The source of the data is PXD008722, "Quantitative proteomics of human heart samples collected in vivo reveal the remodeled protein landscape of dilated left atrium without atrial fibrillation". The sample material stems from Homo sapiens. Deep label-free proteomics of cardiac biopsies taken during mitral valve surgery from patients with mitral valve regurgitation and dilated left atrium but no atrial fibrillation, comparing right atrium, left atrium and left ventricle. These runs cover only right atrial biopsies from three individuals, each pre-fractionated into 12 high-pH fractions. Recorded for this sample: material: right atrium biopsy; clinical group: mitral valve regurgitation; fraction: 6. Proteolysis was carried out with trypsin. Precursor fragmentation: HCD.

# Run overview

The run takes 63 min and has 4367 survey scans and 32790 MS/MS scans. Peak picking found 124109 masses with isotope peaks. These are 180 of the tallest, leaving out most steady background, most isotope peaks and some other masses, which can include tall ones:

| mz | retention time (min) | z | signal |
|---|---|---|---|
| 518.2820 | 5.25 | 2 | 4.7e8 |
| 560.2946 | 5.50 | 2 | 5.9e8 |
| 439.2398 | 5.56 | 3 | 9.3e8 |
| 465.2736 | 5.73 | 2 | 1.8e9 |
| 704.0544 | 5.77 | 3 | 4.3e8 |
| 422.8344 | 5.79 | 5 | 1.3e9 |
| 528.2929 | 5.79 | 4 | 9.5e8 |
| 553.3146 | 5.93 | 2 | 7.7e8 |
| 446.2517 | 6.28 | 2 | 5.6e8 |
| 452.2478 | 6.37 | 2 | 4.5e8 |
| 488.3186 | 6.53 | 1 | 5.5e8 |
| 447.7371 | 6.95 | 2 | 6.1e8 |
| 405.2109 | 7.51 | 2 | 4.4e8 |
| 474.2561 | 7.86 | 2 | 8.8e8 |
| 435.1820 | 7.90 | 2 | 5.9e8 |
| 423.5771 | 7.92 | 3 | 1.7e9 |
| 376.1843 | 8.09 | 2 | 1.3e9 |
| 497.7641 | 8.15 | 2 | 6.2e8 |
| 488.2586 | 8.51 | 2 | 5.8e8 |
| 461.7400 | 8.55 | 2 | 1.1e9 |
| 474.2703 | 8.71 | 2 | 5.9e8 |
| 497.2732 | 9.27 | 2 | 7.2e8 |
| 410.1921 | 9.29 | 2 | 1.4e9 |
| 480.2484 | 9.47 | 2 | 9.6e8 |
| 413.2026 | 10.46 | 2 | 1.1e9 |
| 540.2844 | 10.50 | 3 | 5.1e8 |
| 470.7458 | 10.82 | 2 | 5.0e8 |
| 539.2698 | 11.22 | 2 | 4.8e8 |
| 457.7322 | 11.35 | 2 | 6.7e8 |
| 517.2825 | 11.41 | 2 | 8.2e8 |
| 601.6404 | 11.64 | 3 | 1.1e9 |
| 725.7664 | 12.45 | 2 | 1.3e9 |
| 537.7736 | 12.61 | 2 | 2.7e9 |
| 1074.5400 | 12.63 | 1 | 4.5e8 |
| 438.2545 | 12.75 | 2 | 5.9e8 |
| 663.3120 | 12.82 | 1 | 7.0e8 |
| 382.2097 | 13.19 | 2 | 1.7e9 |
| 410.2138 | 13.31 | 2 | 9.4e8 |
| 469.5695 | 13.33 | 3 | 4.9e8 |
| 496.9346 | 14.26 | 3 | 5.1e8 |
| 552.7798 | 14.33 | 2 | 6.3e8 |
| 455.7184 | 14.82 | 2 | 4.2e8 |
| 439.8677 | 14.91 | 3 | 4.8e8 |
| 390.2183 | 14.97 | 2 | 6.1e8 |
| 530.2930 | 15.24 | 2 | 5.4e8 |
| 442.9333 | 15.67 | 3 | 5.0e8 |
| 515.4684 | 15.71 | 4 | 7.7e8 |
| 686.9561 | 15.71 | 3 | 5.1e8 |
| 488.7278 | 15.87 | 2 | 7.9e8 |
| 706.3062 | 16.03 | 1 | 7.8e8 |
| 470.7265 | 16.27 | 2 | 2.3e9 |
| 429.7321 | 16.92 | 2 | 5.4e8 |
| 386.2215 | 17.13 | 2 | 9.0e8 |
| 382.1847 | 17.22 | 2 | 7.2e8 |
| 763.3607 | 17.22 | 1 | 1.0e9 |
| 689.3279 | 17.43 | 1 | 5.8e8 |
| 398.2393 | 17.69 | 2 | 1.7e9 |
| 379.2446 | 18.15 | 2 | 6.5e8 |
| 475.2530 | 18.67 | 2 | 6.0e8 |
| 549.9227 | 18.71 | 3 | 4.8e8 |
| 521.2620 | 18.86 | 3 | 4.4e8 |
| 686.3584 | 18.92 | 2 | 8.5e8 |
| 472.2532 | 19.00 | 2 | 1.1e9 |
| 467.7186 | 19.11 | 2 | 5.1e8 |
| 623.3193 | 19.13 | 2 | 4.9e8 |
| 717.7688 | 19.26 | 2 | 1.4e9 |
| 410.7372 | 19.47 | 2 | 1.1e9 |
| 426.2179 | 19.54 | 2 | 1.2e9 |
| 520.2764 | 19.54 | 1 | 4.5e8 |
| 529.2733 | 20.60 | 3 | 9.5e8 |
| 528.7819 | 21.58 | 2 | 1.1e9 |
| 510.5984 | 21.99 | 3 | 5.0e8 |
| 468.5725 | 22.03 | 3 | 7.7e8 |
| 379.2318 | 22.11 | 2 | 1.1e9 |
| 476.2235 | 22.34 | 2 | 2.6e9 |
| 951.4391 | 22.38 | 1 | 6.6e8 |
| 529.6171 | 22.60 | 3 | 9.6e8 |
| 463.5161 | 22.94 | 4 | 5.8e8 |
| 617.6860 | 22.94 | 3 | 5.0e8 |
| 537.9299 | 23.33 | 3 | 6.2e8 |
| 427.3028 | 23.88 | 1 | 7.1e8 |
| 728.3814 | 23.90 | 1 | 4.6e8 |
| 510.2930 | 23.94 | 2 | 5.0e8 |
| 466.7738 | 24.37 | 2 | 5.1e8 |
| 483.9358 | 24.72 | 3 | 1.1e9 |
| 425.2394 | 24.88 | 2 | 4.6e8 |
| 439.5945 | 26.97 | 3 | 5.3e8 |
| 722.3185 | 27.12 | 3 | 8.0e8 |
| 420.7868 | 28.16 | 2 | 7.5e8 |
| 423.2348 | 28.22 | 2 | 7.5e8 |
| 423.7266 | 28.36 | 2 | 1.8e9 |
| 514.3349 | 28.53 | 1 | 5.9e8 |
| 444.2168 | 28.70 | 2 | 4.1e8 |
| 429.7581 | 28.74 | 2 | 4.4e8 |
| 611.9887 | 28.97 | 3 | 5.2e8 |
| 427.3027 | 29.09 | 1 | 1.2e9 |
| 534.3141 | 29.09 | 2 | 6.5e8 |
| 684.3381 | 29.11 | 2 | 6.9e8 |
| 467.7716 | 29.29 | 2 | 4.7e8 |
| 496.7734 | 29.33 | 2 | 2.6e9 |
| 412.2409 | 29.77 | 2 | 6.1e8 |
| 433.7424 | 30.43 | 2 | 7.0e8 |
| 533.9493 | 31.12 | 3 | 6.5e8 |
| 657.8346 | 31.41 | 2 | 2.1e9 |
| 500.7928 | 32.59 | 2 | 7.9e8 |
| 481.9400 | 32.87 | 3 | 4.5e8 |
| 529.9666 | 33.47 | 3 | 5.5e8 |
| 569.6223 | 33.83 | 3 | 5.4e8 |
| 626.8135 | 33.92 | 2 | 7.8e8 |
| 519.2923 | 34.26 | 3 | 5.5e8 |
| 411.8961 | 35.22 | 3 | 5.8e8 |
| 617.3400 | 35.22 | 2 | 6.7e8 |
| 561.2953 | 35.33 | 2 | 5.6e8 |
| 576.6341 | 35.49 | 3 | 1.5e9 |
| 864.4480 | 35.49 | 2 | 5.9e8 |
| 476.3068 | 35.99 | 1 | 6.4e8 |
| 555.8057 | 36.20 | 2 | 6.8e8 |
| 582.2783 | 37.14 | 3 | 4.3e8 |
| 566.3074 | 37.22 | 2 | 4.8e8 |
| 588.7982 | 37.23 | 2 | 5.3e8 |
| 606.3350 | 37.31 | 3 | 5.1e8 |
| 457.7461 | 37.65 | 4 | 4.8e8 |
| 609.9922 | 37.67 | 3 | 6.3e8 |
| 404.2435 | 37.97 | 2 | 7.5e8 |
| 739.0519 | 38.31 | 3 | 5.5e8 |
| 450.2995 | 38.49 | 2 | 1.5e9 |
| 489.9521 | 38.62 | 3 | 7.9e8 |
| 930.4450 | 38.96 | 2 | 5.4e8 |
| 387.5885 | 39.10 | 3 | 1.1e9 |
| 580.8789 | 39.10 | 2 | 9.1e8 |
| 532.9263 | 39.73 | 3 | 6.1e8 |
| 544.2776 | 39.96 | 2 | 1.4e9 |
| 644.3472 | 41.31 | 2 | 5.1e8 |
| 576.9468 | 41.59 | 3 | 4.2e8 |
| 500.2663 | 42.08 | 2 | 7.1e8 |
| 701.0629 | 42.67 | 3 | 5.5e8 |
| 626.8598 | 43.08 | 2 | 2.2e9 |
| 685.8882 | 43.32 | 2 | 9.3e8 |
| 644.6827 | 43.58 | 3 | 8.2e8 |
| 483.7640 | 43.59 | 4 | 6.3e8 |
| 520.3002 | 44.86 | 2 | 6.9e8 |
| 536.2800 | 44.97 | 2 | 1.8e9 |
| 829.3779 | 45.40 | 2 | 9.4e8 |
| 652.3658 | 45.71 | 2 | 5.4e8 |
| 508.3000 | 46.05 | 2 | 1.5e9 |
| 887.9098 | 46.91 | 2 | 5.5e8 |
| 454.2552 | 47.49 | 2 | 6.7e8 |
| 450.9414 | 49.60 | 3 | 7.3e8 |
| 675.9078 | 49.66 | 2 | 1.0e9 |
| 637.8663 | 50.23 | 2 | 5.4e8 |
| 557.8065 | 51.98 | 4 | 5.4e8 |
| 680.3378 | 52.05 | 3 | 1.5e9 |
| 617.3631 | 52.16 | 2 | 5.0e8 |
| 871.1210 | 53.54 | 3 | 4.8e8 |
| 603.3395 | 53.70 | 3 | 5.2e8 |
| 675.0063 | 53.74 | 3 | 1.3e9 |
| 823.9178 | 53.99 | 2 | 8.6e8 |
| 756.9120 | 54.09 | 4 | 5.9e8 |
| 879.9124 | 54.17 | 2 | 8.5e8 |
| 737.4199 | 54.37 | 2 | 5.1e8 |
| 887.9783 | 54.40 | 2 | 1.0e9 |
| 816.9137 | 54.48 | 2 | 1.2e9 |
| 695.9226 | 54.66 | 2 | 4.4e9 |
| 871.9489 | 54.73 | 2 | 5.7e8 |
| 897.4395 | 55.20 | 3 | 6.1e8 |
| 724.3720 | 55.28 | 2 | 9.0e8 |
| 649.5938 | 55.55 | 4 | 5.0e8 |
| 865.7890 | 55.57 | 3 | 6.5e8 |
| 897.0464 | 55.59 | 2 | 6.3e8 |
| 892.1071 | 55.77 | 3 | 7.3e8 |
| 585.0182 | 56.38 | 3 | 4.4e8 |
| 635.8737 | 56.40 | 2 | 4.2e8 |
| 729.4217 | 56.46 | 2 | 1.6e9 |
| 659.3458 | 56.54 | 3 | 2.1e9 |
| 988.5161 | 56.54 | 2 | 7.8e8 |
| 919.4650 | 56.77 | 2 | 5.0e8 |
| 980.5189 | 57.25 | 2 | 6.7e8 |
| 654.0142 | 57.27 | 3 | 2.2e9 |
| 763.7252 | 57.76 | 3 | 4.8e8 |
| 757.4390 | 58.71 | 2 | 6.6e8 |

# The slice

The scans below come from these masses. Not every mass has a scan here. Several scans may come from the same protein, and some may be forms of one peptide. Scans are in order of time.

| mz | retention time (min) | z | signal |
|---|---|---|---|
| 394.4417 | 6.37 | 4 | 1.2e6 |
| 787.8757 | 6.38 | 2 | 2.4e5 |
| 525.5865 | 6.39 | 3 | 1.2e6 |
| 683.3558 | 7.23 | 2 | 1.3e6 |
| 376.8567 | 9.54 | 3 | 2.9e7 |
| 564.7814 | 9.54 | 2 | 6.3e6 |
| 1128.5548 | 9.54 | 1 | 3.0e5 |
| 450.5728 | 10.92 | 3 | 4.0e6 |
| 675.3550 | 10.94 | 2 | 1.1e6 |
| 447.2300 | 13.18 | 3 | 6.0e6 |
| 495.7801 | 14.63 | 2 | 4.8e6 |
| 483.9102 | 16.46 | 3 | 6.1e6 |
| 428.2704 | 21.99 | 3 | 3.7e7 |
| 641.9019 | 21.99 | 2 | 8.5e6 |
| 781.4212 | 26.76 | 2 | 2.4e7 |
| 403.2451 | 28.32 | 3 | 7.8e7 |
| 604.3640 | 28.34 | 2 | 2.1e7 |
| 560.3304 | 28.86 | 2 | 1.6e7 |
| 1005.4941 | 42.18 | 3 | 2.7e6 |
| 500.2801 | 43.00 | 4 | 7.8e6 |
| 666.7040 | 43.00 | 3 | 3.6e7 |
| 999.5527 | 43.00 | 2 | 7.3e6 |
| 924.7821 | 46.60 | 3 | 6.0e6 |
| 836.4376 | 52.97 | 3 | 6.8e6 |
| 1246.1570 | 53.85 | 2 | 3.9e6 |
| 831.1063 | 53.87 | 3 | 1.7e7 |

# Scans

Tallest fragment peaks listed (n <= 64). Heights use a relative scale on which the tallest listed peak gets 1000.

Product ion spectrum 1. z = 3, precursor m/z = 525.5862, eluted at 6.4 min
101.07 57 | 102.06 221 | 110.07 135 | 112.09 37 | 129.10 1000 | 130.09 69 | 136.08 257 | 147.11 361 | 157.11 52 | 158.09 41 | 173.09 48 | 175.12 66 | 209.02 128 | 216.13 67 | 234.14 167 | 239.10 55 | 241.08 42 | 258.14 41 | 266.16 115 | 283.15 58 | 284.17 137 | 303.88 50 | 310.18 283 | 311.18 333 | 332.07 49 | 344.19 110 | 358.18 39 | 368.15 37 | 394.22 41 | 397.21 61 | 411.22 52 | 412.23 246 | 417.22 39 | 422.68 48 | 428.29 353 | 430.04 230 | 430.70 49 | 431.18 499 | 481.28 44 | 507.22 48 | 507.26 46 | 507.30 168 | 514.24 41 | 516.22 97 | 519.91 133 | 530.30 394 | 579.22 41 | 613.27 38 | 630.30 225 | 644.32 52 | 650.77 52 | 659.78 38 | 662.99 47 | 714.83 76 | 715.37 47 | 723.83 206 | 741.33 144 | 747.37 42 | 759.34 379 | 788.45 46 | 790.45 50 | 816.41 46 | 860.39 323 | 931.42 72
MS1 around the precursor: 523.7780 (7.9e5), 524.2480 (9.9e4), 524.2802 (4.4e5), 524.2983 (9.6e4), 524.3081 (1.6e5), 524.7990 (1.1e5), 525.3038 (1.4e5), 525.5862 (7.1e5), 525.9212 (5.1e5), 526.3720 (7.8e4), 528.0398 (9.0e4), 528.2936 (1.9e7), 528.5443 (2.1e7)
Peak identities: 147.11 -> y1 +K, 284.17 -> y2 +H, 412.23 -> y3 +Q, 630.30 -> y4 +W[+31.9898], 759.34 -> y5 +E, 860.39 -> y6 +T, 430.70 -> y6++, 931.42 -> y7 +A, 659.78 -> y10++ +EEE, 723.83 -> y11++ +K, 129.10 -> b2++ +KK, 258.14 -> b4++ +EE, 644.32 -> b5 +E, 715.37 -> b6 +A, 358.18 -> b6++, 816.41 -> b7 +T, 714.83 -> b11++, 130.09 -> y1-NH3, 266.16 -> y2-H2O, 394.22 -> y3-H2O, 613.27 -> y4-NH3, 741.33 -> y5-H2O, 650.77 -> y10-H2O++, 519.91 -> precursor-NH3+++, 173.09 -> int AT, 101.07 -> imm Q, 102.06 -> imm E, 110.07 -> imm H
Sequence: KKEEEATEW[+31.9898]QHK
Assignment confidence: strong, 90%

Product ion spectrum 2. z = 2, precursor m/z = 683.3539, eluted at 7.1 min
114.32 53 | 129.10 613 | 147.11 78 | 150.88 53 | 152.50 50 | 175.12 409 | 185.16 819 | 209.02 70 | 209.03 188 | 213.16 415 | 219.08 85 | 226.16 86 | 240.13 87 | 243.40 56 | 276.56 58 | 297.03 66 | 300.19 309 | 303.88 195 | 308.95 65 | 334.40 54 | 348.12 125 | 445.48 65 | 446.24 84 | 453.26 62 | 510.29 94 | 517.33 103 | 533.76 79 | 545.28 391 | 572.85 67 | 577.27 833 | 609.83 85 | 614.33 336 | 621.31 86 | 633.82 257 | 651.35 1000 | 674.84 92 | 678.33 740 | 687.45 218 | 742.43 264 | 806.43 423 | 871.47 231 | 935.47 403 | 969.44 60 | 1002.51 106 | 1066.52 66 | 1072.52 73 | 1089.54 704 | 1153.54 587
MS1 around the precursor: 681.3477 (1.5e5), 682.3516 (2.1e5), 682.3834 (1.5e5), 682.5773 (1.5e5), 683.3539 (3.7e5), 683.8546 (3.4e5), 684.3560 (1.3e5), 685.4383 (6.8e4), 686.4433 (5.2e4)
Peak identities: 175.12 -> y1 +R, 621.31 -> y5, 678.33 -> y6 +G, 806.43 -> y7 +K, 935.47 -> y8 +E, 1066.52 -> y9 +M, 533.76 -> y9++, 1153.54 -> y10 +S, 577.27 -> y10++, 633.82 -> y11++ +I, 213.16 -> b2 +VI, 300.19 -> b3 +S, 614.33 -> y6-CH4SO, 742.43 -> y7-CH4SO, 871.47 -> y8-CH4SO, 1002.51 -> y9-CH4SO, 1089.54 -> y10-CH4SO, 545.28 -> y10-CH4SO++, 185.16 -> a2, 651.35 -> precursor-CH4SO++, 674.84 -> precursor-NH3++, 219.08 -> int SM, 348.12 -> int SME
Sequence: VISMEKGGNM[+15.9949]KR
Assignment confidence: very strong, 99%

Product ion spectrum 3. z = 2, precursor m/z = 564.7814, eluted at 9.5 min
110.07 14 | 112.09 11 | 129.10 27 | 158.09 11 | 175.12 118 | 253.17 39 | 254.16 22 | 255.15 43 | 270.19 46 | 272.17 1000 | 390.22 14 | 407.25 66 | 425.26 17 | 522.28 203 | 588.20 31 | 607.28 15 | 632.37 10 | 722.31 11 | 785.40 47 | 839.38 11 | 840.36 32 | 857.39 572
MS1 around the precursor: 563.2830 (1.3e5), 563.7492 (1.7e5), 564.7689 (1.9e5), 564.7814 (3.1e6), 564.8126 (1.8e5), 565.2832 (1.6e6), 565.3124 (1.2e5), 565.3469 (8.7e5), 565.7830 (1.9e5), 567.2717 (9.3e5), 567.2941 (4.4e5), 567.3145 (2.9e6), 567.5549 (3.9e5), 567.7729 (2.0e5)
Peak identities: 175.12 -> y1 +R, 272.17 -> y2 +P, 607.28 -> y5 +GYD, 722.31 -> y6 +N[+0.9840], 270.19 -> b2 +LR, 407.25 -> b3 +H, 522.28 -> b4 +N[+0.9840], 857.39 -> b7 +GYD, 158.09 -> y1-NH3, 254.16 -> y2-H2O, 255.15 -> y2-NH3, 253.17 -> b2-NH3, 390.22 -> b3-NH3, 839.38 -> b7-H2O, 840.36 -> b7-NH3, 110.07 -> imm H, 112.09 -> imm R-NH3
Sequence: LRHN[+0.9840]GYDPR
Assignment confidence: very strong, 99%

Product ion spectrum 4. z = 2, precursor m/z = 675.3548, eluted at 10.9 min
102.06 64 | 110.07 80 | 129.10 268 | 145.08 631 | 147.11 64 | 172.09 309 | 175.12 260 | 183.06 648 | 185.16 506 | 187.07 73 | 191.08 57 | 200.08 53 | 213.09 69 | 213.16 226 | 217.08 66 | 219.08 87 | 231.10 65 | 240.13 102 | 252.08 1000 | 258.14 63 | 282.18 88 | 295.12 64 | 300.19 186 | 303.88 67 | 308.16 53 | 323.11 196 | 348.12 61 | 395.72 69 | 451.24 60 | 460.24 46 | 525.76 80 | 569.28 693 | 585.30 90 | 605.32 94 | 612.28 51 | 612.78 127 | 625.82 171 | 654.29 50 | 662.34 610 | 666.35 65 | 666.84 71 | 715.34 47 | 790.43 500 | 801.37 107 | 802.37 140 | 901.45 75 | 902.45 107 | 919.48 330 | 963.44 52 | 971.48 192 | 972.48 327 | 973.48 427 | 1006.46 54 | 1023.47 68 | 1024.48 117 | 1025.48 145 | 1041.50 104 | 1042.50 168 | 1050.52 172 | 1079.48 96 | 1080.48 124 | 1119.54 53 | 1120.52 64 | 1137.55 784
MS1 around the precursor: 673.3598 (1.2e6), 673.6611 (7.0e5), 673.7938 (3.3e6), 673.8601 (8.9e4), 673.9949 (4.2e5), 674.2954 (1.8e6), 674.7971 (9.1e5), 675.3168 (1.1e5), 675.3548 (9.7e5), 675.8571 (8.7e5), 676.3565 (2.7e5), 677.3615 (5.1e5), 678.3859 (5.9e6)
Relative to scan 2, the neutral mass is about 16.00 Da lighter. Recurring here: that scan's b2, b3 and y1. Moved by the same mass: scan 2's y5 to 605.32, y6 to 662.34, y7 to 790.43, y8 to 919.48, y9 to 1050.52.
Peak identities: 175.12 -> y1 +R, 605.32 -> y5, 662.34 -> y6 +G, 790.43 -> y7 +K, 395.72 -> y7++, 919.48 -> y8 +E, 460.24 -> y8++, 1050.52 -> y9 +M, 525.76 -> y9++, 1137.55 -> y10 +S, 569.28 -> y10++, 625.82 -> y11++ +I, 213.16 -> b2 +VI, 300.19 -> b3 +S, 902.45 -> y8-NH3, 451.24 -> y8-H2O++, 1119.54 -> y10-H2O, 1120.52 -> y10-NH3, 282.18 -> b3-H2O, 185.16 -> a2, 666.35 -> precursor-H2O++, 666.84 -> precursor-NH3++, 191.08 -> int SM-CO, 219.08 -> int SM, 240.13 -> int EK-H2O, 258.14 -> int EK, 348.12 -> int SME, 102.06 -> imm E
Sequence: VISMEKGGNMKR
Assignment confidence: very strong, 99%

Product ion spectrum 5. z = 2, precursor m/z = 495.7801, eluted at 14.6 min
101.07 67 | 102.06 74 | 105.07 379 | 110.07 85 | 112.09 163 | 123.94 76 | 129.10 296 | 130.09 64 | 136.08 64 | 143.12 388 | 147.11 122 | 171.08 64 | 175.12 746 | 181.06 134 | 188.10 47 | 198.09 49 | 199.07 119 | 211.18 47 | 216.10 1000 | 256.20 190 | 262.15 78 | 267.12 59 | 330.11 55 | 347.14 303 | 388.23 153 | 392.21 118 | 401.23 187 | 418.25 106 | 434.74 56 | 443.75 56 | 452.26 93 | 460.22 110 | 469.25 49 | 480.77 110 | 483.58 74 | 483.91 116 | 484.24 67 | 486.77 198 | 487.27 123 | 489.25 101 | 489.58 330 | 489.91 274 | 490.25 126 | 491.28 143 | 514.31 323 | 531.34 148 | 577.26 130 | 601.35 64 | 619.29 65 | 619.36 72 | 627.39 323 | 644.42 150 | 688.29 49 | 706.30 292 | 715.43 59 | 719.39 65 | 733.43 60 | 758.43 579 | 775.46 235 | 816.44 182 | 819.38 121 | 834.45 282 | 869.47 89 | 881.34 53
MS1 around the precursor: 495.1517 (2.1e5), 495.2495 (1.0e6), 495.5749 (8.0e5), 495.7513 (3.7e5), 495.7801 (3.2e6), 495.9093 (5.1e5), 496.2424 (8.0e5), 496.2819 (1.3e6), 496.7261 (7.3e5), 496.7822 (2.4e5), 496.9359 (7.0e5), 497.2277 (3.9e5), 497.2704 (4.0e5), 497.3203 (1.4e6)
Peak identities: 175.12 -> y1 +R, 418.25 -> y3 +SR, 531.34 -> y4 +L, 644.42 -> y5 +L, 775.46 -> y6 +M, 388.23 -> y6++, 452.26 -> y7++ +Q, 216.10 -> b2 +SQ, 347.14 -> b3 +M, 460.22 -> b4 +L, 816.44 -> b7 +LSR, 401.23 -> y3-NH3, 514.31 -> y4-NH3, 627.39 -> y5-NH3, 758.43 -> y6-NH3, 443.75 -> y7-NH3++, 198.09 -> b2-H2O, 199.07 -> b2-NH3, 330.11 -> b3-NH3, 188.10 -> a2, 486.77 -> precursor-H2O++, 487.27 -> precursor-NH3++, 101.07 -> imm Q, 112.09 -> imm R-NH3
Sequence: SQMLLSRR
Assignment confidence: very strong, 99%

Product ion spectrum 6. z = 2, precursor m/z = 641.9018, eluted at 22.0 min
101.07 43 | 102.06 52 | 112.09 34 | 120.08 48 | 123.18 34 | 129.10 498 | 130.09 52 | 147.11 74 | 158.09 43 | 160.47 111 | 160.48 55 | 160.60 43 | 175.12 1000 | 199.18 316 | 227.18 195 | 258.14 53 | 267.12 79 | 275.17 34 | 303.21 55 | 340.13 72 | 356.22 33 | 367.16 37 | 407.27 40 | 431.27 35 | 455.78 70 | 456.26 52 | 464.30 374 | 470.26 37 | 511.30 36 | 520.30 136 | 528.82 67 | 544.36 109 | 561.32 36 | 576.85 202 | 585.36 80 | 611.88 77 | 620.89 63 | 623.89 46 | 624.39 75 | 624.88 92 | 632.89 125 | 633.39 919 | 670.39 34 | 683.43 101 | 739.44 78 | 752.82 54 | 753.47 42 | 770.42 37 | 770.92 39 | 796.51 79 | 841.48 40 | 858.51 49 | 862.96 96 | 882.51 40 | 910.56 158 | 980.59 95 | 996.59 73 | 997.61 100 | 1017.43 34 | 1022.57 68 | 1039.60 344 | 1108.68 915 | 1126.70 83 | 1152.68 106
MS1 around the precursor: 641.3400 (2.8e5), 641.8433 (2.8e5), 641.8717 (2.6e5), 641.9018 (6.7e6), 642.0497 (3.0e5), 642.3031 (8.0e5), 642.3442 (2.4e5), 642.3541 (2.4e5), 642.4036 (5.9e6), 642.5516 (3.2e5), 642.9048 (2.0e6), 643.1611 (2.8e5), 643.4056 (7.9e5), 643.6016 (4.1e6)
Peak identities: 175.12 -> y1 +R, 303.21 -> y2 +K, 431.27 -> y3 +Q, 544.36 -> y4 +L, 407.27 -> y6++ +LR, 464.30 -> y7++ +N, 528.82 -> y8++ +E, 585.36 -> y9++ +L, 227.18 -> b2 +IL, 356.22 -> b3 +E, 470.26 -> b4 +N, 739.44 -> b6 +LR, 980.59 -> b8 +LQ, 1108.68 -> b9 +K, 158.09 -> y1-NH3, 683.43 -> y5-NH3, 796.51 -> y6-NH3, 910.56 -> y7-NH3, 455.78 -> y7-NH3++, 1039.60 -> y8-NH3, 520.30 -> y8-NH3++, 1152.68 -> y9-NH3, 576.85 -> y9-NH3++, 199.18 -> a2, 632.89 -> precursor-H2O++, 633.39 -> precursor-NH3++, 101.07 -> imm Q, 102.06 -> imm E, 112.09 -> imm R-NH3
Sequence: ILENLRLQKR
Assignment confidence: very strong, 99%

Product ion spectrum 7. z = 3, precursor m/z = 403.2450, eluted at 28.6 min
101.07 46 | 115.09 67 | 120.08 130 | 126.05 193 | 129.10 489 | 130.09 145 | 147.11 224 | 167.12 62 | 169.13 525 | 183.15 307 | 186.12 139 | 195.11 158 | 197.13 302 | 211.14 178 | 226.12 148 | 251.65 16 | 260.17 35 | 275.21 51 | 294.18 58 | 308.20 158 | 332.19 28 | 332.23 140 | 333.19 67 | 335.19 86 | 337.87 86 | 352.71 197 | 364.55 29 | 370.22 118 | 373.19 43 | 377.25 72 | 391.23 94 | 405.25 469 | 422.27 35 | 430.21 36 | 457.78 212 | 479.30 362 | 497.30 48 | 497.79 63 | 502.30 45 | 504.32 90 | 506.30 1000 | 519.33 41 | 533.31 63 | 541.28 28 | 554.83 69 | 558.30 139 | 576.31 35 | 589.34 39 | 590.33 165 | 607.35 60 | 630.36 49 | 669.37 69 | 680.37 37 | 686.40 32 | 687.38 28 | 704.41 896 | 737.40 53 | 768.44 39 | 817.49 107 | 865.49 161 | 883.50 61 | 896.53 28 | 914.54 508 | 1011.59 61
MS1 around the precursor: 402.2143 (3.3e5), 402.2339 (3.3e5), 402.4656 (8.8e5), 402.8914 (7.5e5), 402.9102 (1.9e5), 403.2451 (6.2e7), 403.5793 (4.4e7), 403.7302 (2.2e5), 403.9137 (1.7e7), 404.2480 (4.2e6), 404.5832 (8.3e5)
Peak identities: 147.11 -> y1 +K, 275.21 -> y2 +K, 332.23 -> y3 +G, 479.30 -> y4 +F, 607.35 -> y5 +Q, 704.41 -> y6 +P, 352.71 -> y6++, 817.49 -> y7 +L, 914.54 -> y8 +P, 457.78 -> y8++, 1011.59 -> y9 +P, 506.30 -> y9++, 337.87 -> y9+++, 554.83 -> y10++ +P, 370.22 -> y10+++, 197.13 -> b2 +VP, 294.18 -> b3 +P, 391.23 -> b4 +P, 504.32 -> b5 +L, 129.10 -> y1-H2O, 130.09 -> y1-NH3, 590.33 -> y5-NH3, 687.38 -> y6-NH3, 497.79 -> y9-NH3++, 169.13 -> a2, 167.12 -> int PP-CO, 183.15 -> int PL-CO, 186.12 -> int GK, 195.11 -> int PP, 211.14 -> int PL, 226.12 -> int PQ, 308.20 -> int PPL, 333.19 -> int FGK, 373.19 -> int PQF, 405.25 -> int PPPL, 430.21 -> int PQFG, 502.30 -> int PPPLP, 533.31 -> int PPLPQ, 558.30 -> int PQFGK, 630.36 -> int PPPLPQ, 680.37 -> int PPLPQF, 101.07 -> imm Q, 120.08 -> imm F
Sequence: VPPPLPQFGKK
Assignment confidence: very strong, 99%

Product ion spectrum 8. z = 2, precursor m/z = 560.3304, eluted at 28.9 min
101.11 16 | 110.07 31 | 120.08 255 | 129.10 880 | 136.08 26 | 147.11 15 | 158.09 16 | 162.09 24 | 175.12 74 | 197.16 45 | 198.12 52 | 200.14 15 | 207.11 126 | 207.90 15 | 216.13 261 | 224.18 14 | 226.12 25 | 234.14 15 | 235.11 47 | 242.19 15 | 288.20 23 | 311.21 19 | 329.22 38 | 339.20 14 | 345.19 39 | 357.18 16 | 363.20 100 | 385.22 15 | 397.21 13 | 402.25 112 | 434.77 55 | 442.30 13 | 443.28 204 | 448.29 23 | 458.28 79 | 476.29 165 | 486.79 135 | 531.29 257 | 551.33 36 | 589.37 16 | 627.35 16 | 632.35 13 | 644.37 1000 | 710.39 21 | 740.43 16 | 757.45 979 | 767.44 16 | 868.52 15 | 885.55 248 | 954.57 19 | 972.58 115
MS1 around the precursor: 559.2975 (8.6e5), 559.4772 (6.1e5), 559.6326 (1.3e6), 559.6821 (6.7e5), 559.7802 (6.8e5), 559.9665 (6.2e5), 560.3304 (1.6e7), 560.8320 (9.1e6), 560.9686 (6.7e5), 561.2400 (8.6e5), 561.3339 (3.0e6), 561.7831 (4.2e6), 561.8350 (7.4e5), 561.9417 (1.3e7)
Peak identities: 175.12 -> y1 +R, 288.20 -> y2 +L, 402.25 -> y3 +N, 531.29 -> y4 +E, 644.37 -> y5 +L, 757.45 -> y6 +I, 885.55 -> y7 +K, 443.28 -> y7++, 972.58 -> y8 +S, 486.79 -> y8++, 235.11 -> b2 +FS, 363.20 -> b3 +K, 476.29 -> b4 +I, 589.37 -> b5 +L, 158.09 -> y1-NH3, 385.22 -> y3-NH3, 627.35 -> y5-NH3, 740.43 -> y6-NH3, 868.52 -> y7-NH3, 434.77 -> y7-NH3++, 954.57 -> y8-H2O, 345.19 -> b3-H2O, 458.28 -> b4-H2O, 207.11 -> a2, 448.29 -> a4, 551.33 -> precursor-H2O++, 198.12 -> int SK-H2O, 216.13 -> int SK, 242.19 -> int KI, 311.21 -> int SKI-H2O, 329.22 -> int SKI, 357.18 -> int LEN, 442.30 -> int SKIL, 101.11 -> imm K, 120.08 -> imm F
Sequence: FSKILENLR
Assignment confidence: very strong, 99%

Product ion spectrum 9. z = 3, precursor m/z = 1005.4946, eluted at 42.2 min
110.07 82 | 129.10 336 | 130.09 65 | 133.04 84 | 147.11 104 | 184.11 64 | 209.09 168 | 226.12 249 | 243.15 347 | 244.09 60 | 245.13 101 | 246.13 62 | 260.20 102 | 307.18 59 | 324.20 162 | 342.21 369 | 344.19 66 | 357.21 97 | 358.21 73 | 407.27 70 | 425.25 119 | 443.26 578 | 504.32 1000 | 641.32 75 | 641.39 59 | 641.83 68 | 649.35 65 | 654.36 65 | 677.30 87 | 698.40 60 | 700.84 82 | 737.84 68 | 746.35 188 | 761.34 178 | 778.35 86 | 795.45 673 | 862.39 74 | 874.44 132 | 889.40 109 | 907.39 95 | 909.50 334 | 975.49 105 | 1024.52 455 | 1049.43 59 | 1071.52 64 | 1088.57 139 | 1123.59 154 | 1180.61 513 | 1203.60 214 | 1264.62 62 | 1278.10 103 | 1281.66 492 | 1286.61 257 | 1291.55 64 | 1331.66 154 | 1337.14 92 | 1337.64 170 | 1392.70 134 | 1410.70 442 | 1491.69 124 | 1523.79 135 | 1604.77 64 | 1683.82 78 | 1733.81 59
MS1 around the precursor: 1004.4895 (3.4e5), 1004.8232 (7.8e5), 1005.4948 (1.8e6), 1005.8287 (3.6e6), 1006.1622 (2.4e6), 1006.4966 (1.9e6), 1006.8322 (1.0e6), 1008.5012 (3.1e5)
Peak identities: 147.11 -> y1 +K, 260.20 -> y2 +I, 407.27 -> y3 +F, 504.32 -> y4 +P, 698.40 -> y6 +GH, 795.45 -> y7 +P, 909.50 -> y8 +N, 1024.52 -> y9 +D, 1123.59 -> y10 +V, 1180.61 -> y11 +G, 1281.66 -> y12 +T, 1410.70 -> y13 +Q[+0.9840], 1523.79 -> y14 +I, 1683.82 -> y15 +C[+57.0215], 1286.61 -> y23++, 1337.14 -> y24++ +T, 243.15 -> b2 +NK, 342.21 -> b3 +V, 443.26 -> b4 +T, 654.36 -> b6 +PN, 874.44 -> b8 +GY, 975.49 -> b9 +T, 1088.57 -> b10 +L, 1203.60 -> b11 +D, 1331.66 -> b12 +Q, 1491.69 -> b13 +C[+57.0215], 746.35 -> b13++, 1604.77 -> b14 +I, 1733.81 -> b15 +Q[+0.9840], 129.10 -> y1-H2O, 130.09 -> y1-NH3, 1392.70 -> y13-H2O, 1278.10 -> y23-NH3++, 226.12 -> b2-NH3, 324.20 -> b3-H2O, 425.25 -> b4-H2O, 737.84 -> b13-NH3++, 244.09 -> int DQ, 245.13 -> int PF, 358.21 -> int PFI, 110.07 -> imm H, 133.04 -> imm C(cam), 1337.64 -> y24++ 13C
Sequence: NKVTPNGYTLDQC[+57.0215]IQ[+0.9840]TGVDNPGHPFIK
Assignment confidence: very strong, 99%

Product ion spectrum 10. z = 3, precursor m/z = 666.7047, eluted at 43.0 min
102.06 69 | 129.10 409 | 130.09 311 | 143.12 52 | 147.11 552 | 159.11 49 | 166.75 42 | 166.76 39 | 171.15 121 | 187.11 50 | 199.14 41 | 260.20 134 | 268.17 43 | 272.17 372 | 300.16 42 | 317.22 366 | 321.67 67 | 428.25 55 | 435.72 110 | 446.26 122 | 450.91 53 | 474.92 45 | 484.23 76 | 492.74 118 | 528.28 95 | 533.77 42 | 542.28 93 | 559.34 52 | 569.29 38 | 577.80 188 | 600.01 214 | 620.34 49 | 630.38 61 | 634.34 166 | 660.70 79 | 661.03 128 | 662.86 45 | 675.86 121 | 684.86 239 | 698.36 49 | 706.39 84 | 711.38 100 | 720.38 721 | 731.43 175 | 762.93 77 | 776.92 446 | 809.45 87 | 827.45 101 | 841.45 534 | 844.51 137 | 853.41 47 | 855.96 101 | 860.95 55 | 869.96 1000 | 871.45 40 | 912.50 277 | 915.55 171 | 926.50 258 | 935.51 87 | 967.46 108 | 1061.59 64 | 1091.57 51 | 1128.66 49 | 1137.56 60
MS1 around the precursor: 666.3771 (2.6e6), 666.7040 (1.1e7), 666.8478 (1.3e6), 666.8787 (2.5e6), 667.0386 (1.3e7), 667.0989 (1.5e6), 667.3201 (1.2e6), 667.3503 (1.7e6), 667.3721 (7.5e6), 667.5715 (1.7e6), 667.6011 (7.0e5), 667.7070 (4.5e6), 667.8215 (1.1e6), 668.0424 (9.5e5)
Peak identities: 147.11 -> y1 +K, 260.20 -> y2 +L, 317.22 -> y3 +G, 159.11 -> y3++, 446.26 -> y4 +E, 559.34 -> y5 +L, 630.38 -> y6 +A, 731.43 -> y7 +T, 844.51 -> y8 +I, 915.55 -> y9 +A, 1128.66 -> y11 +NV, 600.01 -> y16+++, 321.67 -> b5++, 435.72 -> b7++ +VE, 492.74 -> b8++ +N, 542.28 -> b9++ +V, 577.80 -> b10++ +A, 634.34 -> b11++ +I, 684.86 -> b12++ +T, 720.38 -> b13++ +A, 776.92 -> b14++ +L, 841.45 -> b15++ +E, 869.96 -> b16++ +G, 926.50 -> b17++ +L, 129.10 -> y1-H2O, 130.09 -> y1-NH3, 428.25 -> y4-H2O, 620.34 -> y12-H2O++, 853.41 -> b7-NH3, 967.46 -> b8-NH3, 484.23 -> b8-NH3++, 533.77 -> b9-NH3++, 1137.56 -> b10-NH3, 569.29 -> b10-NH3++, 675.86 -> b12-H2O++, 711.38 -> b13-H2O++, 860.95 -> b16-H2O++, 660.70 -> precursor-H2O+++, 661.03 -> precursor-NH3+++, 300.16 -> int LEG, 102.06 -> imm E
Sequence: AERREVENVAITALEGLK
Assignment confidence: very strong, 99%

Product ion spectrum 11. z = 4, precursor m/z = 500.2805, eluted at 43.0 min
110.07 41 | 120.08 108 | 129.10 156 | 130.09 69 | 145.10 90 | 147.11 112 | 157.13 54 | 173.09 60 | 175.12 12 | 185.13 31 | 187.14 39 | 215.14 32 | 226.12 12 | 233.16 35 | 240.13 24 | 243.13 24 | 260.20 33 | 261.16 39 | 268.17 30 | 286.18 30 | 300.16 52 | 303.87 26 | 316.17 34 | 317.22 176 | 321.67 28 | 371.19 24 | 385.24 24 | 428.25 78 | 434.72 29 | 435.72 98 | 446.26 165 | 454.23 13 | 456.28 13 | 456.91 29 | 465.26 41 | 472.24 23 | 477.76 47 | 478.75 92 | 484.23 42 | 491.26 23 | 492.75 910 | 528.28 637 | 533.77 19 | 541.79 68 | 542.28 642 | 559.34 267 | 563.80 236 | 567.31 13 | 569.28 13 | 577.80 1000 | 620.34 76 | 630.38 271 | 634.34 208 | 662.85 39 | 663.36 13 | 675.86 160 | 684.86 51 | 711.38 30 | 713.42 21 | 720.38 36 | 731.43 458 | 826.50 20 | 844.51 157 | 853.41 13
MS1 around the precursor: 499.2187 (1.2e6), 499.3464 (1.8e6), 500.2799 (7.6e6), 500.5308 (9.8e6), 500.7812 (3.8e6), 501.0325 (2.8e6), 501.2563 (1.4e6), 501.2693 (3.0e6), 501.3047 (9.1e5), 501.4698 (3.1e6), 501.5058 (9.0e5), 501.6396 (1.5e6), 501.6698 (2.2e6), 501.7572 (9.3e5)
Same neutral mass as scan 10, at another charge and at about the same time. The peaks in common include scan 10's y1, y2, y3, y4, y5, y6, y7 and y8.
Peak identities: 147.11 -> y1 +K, 260.20 -> y2 +L, 317.22 -> y3 +G, 446.26 -> y4 +E, 559.34 -> y5 +L, 630.38 -> y6 +A, 731.43 -> y7 +T, 844.51 -> y8 +I, 321.67 -> b5++, 435.72 -> b7++ +VE, 492.75 -> b8++ +N, 542.28 -> b9++ +V, 577.80 -> b10++ +A, 634.34 -> b11++ +I, 684.86 -> b12++ +T, 456.91 -> b12+++, 720.38 -> b13++ +A, 129.10 -> y1-H2O, 130.09 -> y1-NH3, 428.25 -> y4-H2O, 713.42 -> y7-H2O, 826.50 -> y8-H2O, 853.41 -> b7-NH3, 484.23 -> b8-NH3++, 533.77 -> b9-NH3++, 569.28 -> b10-NH3++, 675.86 -> b12-H2O++, 711.38 -> b13-H2O++, 173.09 -> a2, 157.13 -> int AI-CO, 185.13 -> int AI, 187.14 -> int IT-CO, 215.14 -> int IT, 243.13 -> int LE, 268.17 -> int AIT-H2O, 286.18 -> int AIT, 300.16 -> int LEG, 371.19 -> int ALEG, 385.24 -> int VAIT
Sequence: AERREVENVAITALEGLK
Assignment confidence: very strong, 99%

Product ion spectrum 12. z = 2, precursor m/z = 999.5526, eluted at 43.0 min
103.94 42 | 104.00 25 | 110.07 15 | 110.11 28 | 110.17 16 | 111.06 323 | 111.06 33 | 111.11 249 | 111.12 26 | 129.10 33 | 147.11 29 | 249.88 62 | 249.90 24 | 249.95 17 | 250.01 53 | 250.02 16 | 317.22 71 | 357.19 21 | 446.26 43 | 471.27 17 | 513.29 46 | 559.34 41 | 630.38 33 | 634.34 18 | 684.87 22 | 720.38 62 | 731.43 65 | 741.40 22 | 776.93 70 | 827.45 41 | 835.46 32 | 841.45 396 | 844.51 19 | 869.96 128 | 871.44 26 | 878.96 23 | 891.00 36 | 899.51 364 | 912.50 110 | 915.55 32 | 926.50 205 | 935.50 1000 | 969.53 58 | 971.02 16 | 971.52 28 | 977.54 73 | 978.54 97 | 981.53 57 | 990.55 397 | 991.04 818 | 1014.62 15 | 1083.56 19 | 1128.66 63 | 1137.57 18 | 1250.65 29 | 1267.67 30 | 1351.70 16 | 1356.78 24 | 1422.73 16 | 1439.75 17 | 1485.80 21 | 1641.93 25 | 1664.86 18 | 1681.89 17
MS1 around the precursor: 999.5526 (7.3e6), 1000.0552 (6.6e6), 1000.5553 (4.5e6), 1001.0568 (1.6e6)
Same neutral mass as scan 10, at another charge and at about the same time. Recurring here: that scan's y3, y4, y5, y6, y7, y8, y9 and y11.
Peak identities: 147.11 -> y1 +K, 317.22 -> y3 +GL, 446.26 -> y4 +E, 559.34 -> y5 +L, 630.38 -> y6 +A, 731.43 -> y7 +T, 844.51 -> y8 +I, 915.55 -> y9 +A, 1014.62 -> y10 +V, 1128.66 -> y11 +N, 1356.78 -> y13 +VE, 1485.80 -> y14 +E, 1641.93 -> y15 +R, 899.51 -> y16++ +R, 357.19 -> b3 +AER, 513.29 -> b4 +R, 741.40 -> b6 +EV, 1083.56 -> b9 +ENV, 1267.67 -> b11 +AI, 634.34 -> b11++, 684.87 -> b12++ +T, 1439.75 -> b13 +A, 720.38 -> b13++, 776.93 -> b14++ +L, 1681.89 -> b15 +E, 841.45 -> b15++, 869.96 -> b16++ +G, 926.50 -> b17++ +L, 129.10 -> y1-H2O, 891.00 -> y16-NH3++, 1137.57 -> b10-NH3, 1250.65 -> b11-NH3, 1351.70 -> b12-NH3, 1422.73 -> b13-NH3, 1664.86 -> b15-NH3, 990.55 -> precursor-H2O++, 991.04 -> precursor-NH3++
Sequence: AERREVENVAITALEGLK
Assignment confidence: very strong, 99%

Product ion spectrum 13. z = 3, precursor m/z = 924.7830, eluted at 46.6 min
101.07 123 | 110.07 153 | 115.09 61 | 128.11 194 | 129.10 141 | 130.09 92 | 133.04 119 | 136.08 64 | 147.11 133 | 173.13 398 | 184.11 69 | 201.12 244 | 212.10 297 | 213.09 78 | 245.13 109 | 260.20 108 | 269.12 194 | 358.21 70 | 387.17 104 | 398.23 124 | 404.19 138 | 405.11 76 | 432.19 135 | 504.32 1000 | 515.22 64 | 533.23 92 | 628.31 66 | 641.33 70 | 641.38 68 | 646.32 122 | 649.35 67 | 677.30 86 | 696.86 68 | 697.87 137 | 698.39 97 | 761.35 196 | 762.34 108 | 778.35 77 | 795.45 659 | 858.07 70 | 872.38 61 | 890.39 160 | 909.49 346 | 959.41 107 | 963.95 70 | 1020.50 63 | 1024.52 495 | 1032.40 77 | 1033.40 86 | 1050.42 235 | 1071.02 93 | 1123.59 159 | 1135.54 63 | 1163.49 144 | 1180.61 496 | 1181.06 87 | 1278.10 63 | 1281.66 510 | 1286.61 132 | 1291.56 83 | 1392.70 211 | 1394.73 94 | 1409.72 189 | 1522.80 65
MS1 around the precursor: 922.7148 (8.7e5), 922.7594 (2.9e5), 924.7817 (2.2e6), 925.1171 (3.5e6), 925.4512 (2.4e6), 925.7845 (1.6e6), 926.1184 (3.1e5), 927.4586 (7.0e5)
Against scan 9, the neutral mass is about 242.13 Da lighter. Recurring here: that scan's y4, y7, y8, y9, y10, y11, y12 and y23++. Shifted by that mass: scan 9's b4 to 201.12 (b2 here).
Peak identities: 147.11 -> y1 +K, 260.20 -> y2 +I, 504.32 -> y4 +PF, 795.45 -> y7 +PGH, 398.23 -> y7++, 909.49 -> y8 +N, 1024.52 -> y9 +D, 1123.59 -> y10 +V, 1180.61 -> y11 +G, 1281.66 -> y12 +T, 641.33 -> y12++, 1409.72 -> y13 +Q, 1522.80 -> y14 +I, 963.95 -> y17++ +DQ[+0.9840]C[+57.0215], 1020.50 -> y18++ +L, 1071.02 -> y19++ +T, 1181.06 -> y21++ +GY, 1286.61 -> y23++ +PN, 858.07 -> y23+++, 201.12 -> b2 +VT, 129.10 -> y1-H2O, 130.09 -> y1-NH3, 1392.70 -> y13-NH3, 1278.10 -> y23-NH3++, 173.13 -> a2, 184.11 -> int PN-CO, 212.10 -> int PN, 245.13 -> int PF, 269.12 -> int PNG, 358.21 -> int PFI, 405.11 -> int DQ[+0.9840]C[+57.0215], 432.19 -> int PNGY, 533.23 -> int PNGYT, 646.32 -> int PNGYTL, 101.07 -> imm Q, 110.07 -> imm H, 133.04 -> imm C(cam), 136.08 -> imm Y
Sequence: VTPNGYTLDQ[+0.9840]C[+57.0215]IQTGVDNPGHPFIK
Assignment confidence: strong, 95%

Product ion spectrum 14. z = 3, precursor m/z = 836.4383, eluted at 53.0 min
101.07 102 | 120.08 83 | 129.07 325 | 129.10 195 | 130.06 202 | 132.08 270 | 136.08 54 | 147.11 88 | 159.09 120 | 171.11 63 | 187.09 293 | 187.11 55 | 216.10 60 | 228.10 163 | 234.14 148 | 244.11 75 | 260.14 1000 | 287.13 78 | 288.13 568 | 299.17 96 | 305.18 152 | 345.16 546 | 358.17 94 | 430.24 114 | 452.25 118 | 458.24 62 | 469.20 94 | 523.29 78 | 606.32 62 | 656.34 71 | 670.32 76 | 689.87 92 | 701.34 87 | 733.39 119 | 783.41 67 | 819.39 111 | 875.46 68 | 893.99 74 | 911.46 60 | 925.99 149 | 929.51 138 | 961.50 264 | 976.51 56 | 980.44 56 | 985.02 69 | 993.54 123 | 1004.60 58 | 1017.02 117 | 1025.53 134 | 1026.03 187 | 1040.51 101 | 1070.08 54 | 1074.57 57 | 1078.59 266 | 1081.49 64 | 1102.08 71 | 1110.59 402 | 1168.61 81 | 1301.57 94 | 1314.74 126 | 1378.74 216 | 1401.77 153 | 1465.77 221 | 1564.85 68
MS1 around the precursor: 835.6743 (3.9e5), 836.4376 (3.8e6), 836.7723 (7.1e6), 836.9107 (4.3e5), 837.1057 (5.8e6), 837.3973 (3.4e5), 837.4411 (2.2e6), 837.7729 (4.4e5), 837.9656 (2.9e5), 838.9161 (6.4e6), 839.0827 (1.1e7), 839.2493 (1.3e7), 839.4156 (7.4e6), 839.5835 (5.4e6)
Peak identities: 147.11 -> y1 +K, 234.14 -> y2 +S, 305.18 -> y3 +A, 452.25 -> y4 +F, 523.29 -> y5 +A, 670.32 -> y6 +M[+15.9949], 783.41 -> y7 +I, 911.46 -> y8 +Q, 1040.51 -> y9 +E, 1168.61 -> y10 +K, 1378.74 -> y12 +PL, 689.87 -> y12++, 1465.77 -> y13 +S, 733.39 -> y13++, 1564.85 -> y14 +V, 875.46 -> y16++ +NA, 925.99 -> y17++ +T, 961.50 -> y18++ +A, 1025.53 -> y19++ +Q, 1110.59 -> y21++ +GL, 288.13 -> b2 +TW, 345.16 -> b3 +G, 458.24 -> b4 +L, 129.10 -> y1-H2O, 606.32 -> y6-CH4SO, 976.51 -> y9-CH4SO, 1314.74 -> y12-CH4SO, 1401.77 -> y13-CH4SO, 893.99 -> y17-CH4SO++, 929.51 -> y18-CH4SO++, 993.54 -> y19-CH4SO++, 1017.02 -> y19-NH3++, 1078.59 -> y21-CH4SO++, 260.14 -> a2, 430.24 -> a4, 171.11 -> int GL, 187.11 -> int VS, 216.10 -> int TN, 244.11 -> int WG, 287.13 -> int ATN, 299.17 -> int GLQ, 358.17 -> int ATNA, 101.07 -> imm Q, 120.08 -> imm F, 159.09 -> imm W, 1026.03 -> y19++ 13C
Sequence: TWGLQATNAVSPLKEQIM[+15.9949]AFASK
Assignment confidence: very strong, 99%

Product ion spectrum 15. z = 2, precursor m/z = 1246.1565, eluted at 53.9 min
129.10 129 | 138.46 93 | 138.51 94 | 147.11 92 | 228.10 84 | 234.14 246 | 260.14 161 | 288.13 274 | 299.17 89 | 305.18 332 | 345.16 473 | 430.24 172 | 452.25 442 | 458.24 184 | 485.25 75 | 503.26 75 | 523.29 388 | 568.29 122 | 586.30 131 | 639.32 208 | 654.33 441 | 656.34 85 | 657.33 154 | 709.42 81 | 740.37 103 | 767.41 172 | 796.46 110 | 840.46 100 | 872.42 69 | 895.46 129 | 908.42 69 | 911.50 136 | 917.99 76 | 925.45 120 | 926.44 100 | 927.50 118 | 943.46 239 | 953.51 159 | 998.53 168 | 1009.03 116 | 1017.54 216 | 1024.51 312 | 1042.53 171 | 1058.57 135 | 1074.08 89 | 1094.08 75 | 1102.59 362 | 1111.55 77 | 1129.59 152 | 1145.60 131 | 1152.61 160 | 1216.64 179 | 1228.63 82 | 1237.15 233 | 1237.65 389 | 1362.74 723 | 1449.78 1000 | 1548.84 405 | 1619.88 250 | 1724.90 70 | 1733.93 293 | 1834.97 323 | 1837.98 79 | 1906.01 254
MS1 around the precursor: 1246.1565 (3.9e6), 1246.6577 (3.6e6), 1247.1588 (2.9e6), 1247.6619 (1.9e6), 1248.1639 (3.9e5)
Compared with scan 14, this peptide measures about 15.99 Da lighter. Recurring here: that scan's b2, b3, b4, y1, y2, y3, y4 and y5. Shifted by that mass: that scan's y6 to 654.33, y7 to 767.41, y8 to 895.46, y9 to 1024.51, y10 to 1152.61.
Peak identities: 147.11 -> y1 +K, 234.14 -> y2 +S, 305.18 -> y3 +A, 452.25 -> y4 +F, 523.29 -> y5 +A, 654.33 -> y6 +M, 767.41 -> y7 +I, 895.46 -> y8 +Q, 1024.51 -> y9 +E, 1152.61 -> y10 +K, 1362.74 -> y12 +PL, 1449.78 -> y13 +S, 1548.84 -> y14 +V, 1619.88 -> y15 +A, 1733.93 -> y16 +N, 1834.97 -> y17 +T, 917.99 -> y17++, 1906.01 -> y18 +A, 953.51 -> y18++, 1017.54 -> y19++ +Q, 1074.08 -> y20++ +L, 1102.59 -> y21++ +G, 288.13 -> b2 +TW, 345.16 -> b3 +G, 458.24 -> b4 +L, 586.30 -> b5 +Q, 657.33 -> b6 +A, 872.42 -> b8 +TN, 943.46 -> b9 +A, 1042.53 -> b10 +V, 1724.90 -> b16, 1837.98 -> b17 +I, 1129.59 -> b21++, 129.10 -> y1-H2O, 1009.03 -> y19-NH3++, 568.29 -> b5-H2O, 639.32 -> b6-H2O, 740.37 -> b7-H2O, 925.45 -> b9-H2O, 926.44 -> b9-NH3, 1111.55 -> b11-H2O, 260.14 -> a2, 430.24 -> a4, 1237.15 -> precursor-H2O++, 1237.65 -> precursor-NH3++, 299.17 -> int GLQ, 485.25 -> int WGLQ, 709.42 -> int PLKEQI
Sequence: TWGLQATNAVSPLKEQIMAFASK
Assignment confidence: very strong, 99%

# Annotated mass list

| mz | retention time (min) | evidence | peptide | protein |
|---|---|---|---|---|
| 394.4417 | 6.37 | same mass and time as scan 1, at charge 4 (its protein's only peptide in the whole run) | KKEEEATEW[+31.9898]QHK | RDX (rests on one peptide) |
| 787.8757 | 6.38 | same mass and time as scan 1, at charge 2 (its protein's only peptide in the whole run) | KKEEEATEW[+31.9898]QHK | RDX (rests on one peptide) |
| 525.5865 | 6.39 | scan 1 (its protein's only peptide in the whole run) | KKEEEATEW[+31.9898]QHK | RDX (rests on one peptide) |
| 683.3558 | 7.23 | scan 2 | VISMEKGGNM[+15.9949]KR | CKMT2 (or a close relative) |
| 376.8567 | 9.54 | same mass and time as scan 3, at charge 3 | LRHN[+0.9840]GYDPR | CKMT2 |
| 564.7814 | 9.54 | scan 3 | LRHN[+0.9840]GYDPR | CKMT2 |
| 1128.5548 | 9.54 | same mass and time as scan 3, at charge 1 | LRHN[+0.9840]GYDPR | CKMT2 |
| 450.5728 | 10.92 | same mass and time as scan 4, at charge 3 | VISMEKGGNMKR | CKMT2 (or a close relative) |
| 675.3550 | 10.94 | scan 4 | VISMEKGGNMKR | CKMT2 (or a close relative) |
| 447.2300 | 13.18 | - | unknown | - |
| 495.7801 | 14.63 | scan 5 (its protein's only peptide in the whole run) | SQMLLSRR | NIPSNAP1 (rests on one peptide) |
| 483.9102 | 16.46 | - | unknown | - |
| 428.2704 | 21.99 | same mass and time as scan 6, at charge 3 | ILENLRLQKR | CKMT2 (or a close relative) |
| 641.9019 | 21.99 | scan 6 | ILENLRLQKR | CKMT2 (or a close relative) |
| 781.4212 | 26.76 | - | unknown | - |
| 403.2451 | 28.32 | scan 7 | VPPPLPQFGKK | CKMT2 |
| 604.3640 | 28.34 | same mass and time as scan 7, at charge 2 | VPPPLPQFGKK | CKMT2 |
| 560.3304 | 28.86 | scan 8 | FSKILENLR | CKMT2 |
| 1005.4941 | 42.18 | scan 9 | NKVTPNGYTLDQC[+57.0215]IQ[+0.9840]TGVDNPGHPFIK | CKMT2 |
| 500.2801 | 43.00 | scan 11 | AERREVENVAITALEGLK | CKMT2 |
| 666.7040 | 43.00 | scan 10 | AERREVENVAITALEGLK | CKMT2 |
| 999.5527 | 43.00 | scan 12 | AERREVENVAITALEGLK | CKMT2 |
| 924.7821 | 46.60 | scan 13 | VTPNGYTLDQ[+0.9840]C[+57.0215]IQTGVDNPGHPFIK | CKMT2 |
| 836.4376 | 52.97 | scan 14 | TWGLQATNAVSPLKEQIM[+15.9949]AFASK | COQ6 |
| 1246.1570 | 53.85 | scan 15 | TWGLQATNAVSPLKEQIMAFASK | COQ6 |
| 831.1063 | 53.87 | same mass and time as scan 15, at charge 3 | TWGLQATNAVSPLKEQIMAFASK | COQ6 |

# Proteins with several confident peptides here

- Scans 2, 3, 4, 6, 7, 8, 9, 10, 11, 12 and 13: 8 peptides of Creatine kinase S-type, mitochondrial (CKMT2, P17540). These scans cover residues 78-104, 129-137, 183-200, 271-282, 342-354 and 409-419 of its 419 residues. 2 of the peptides could also come from a close relative.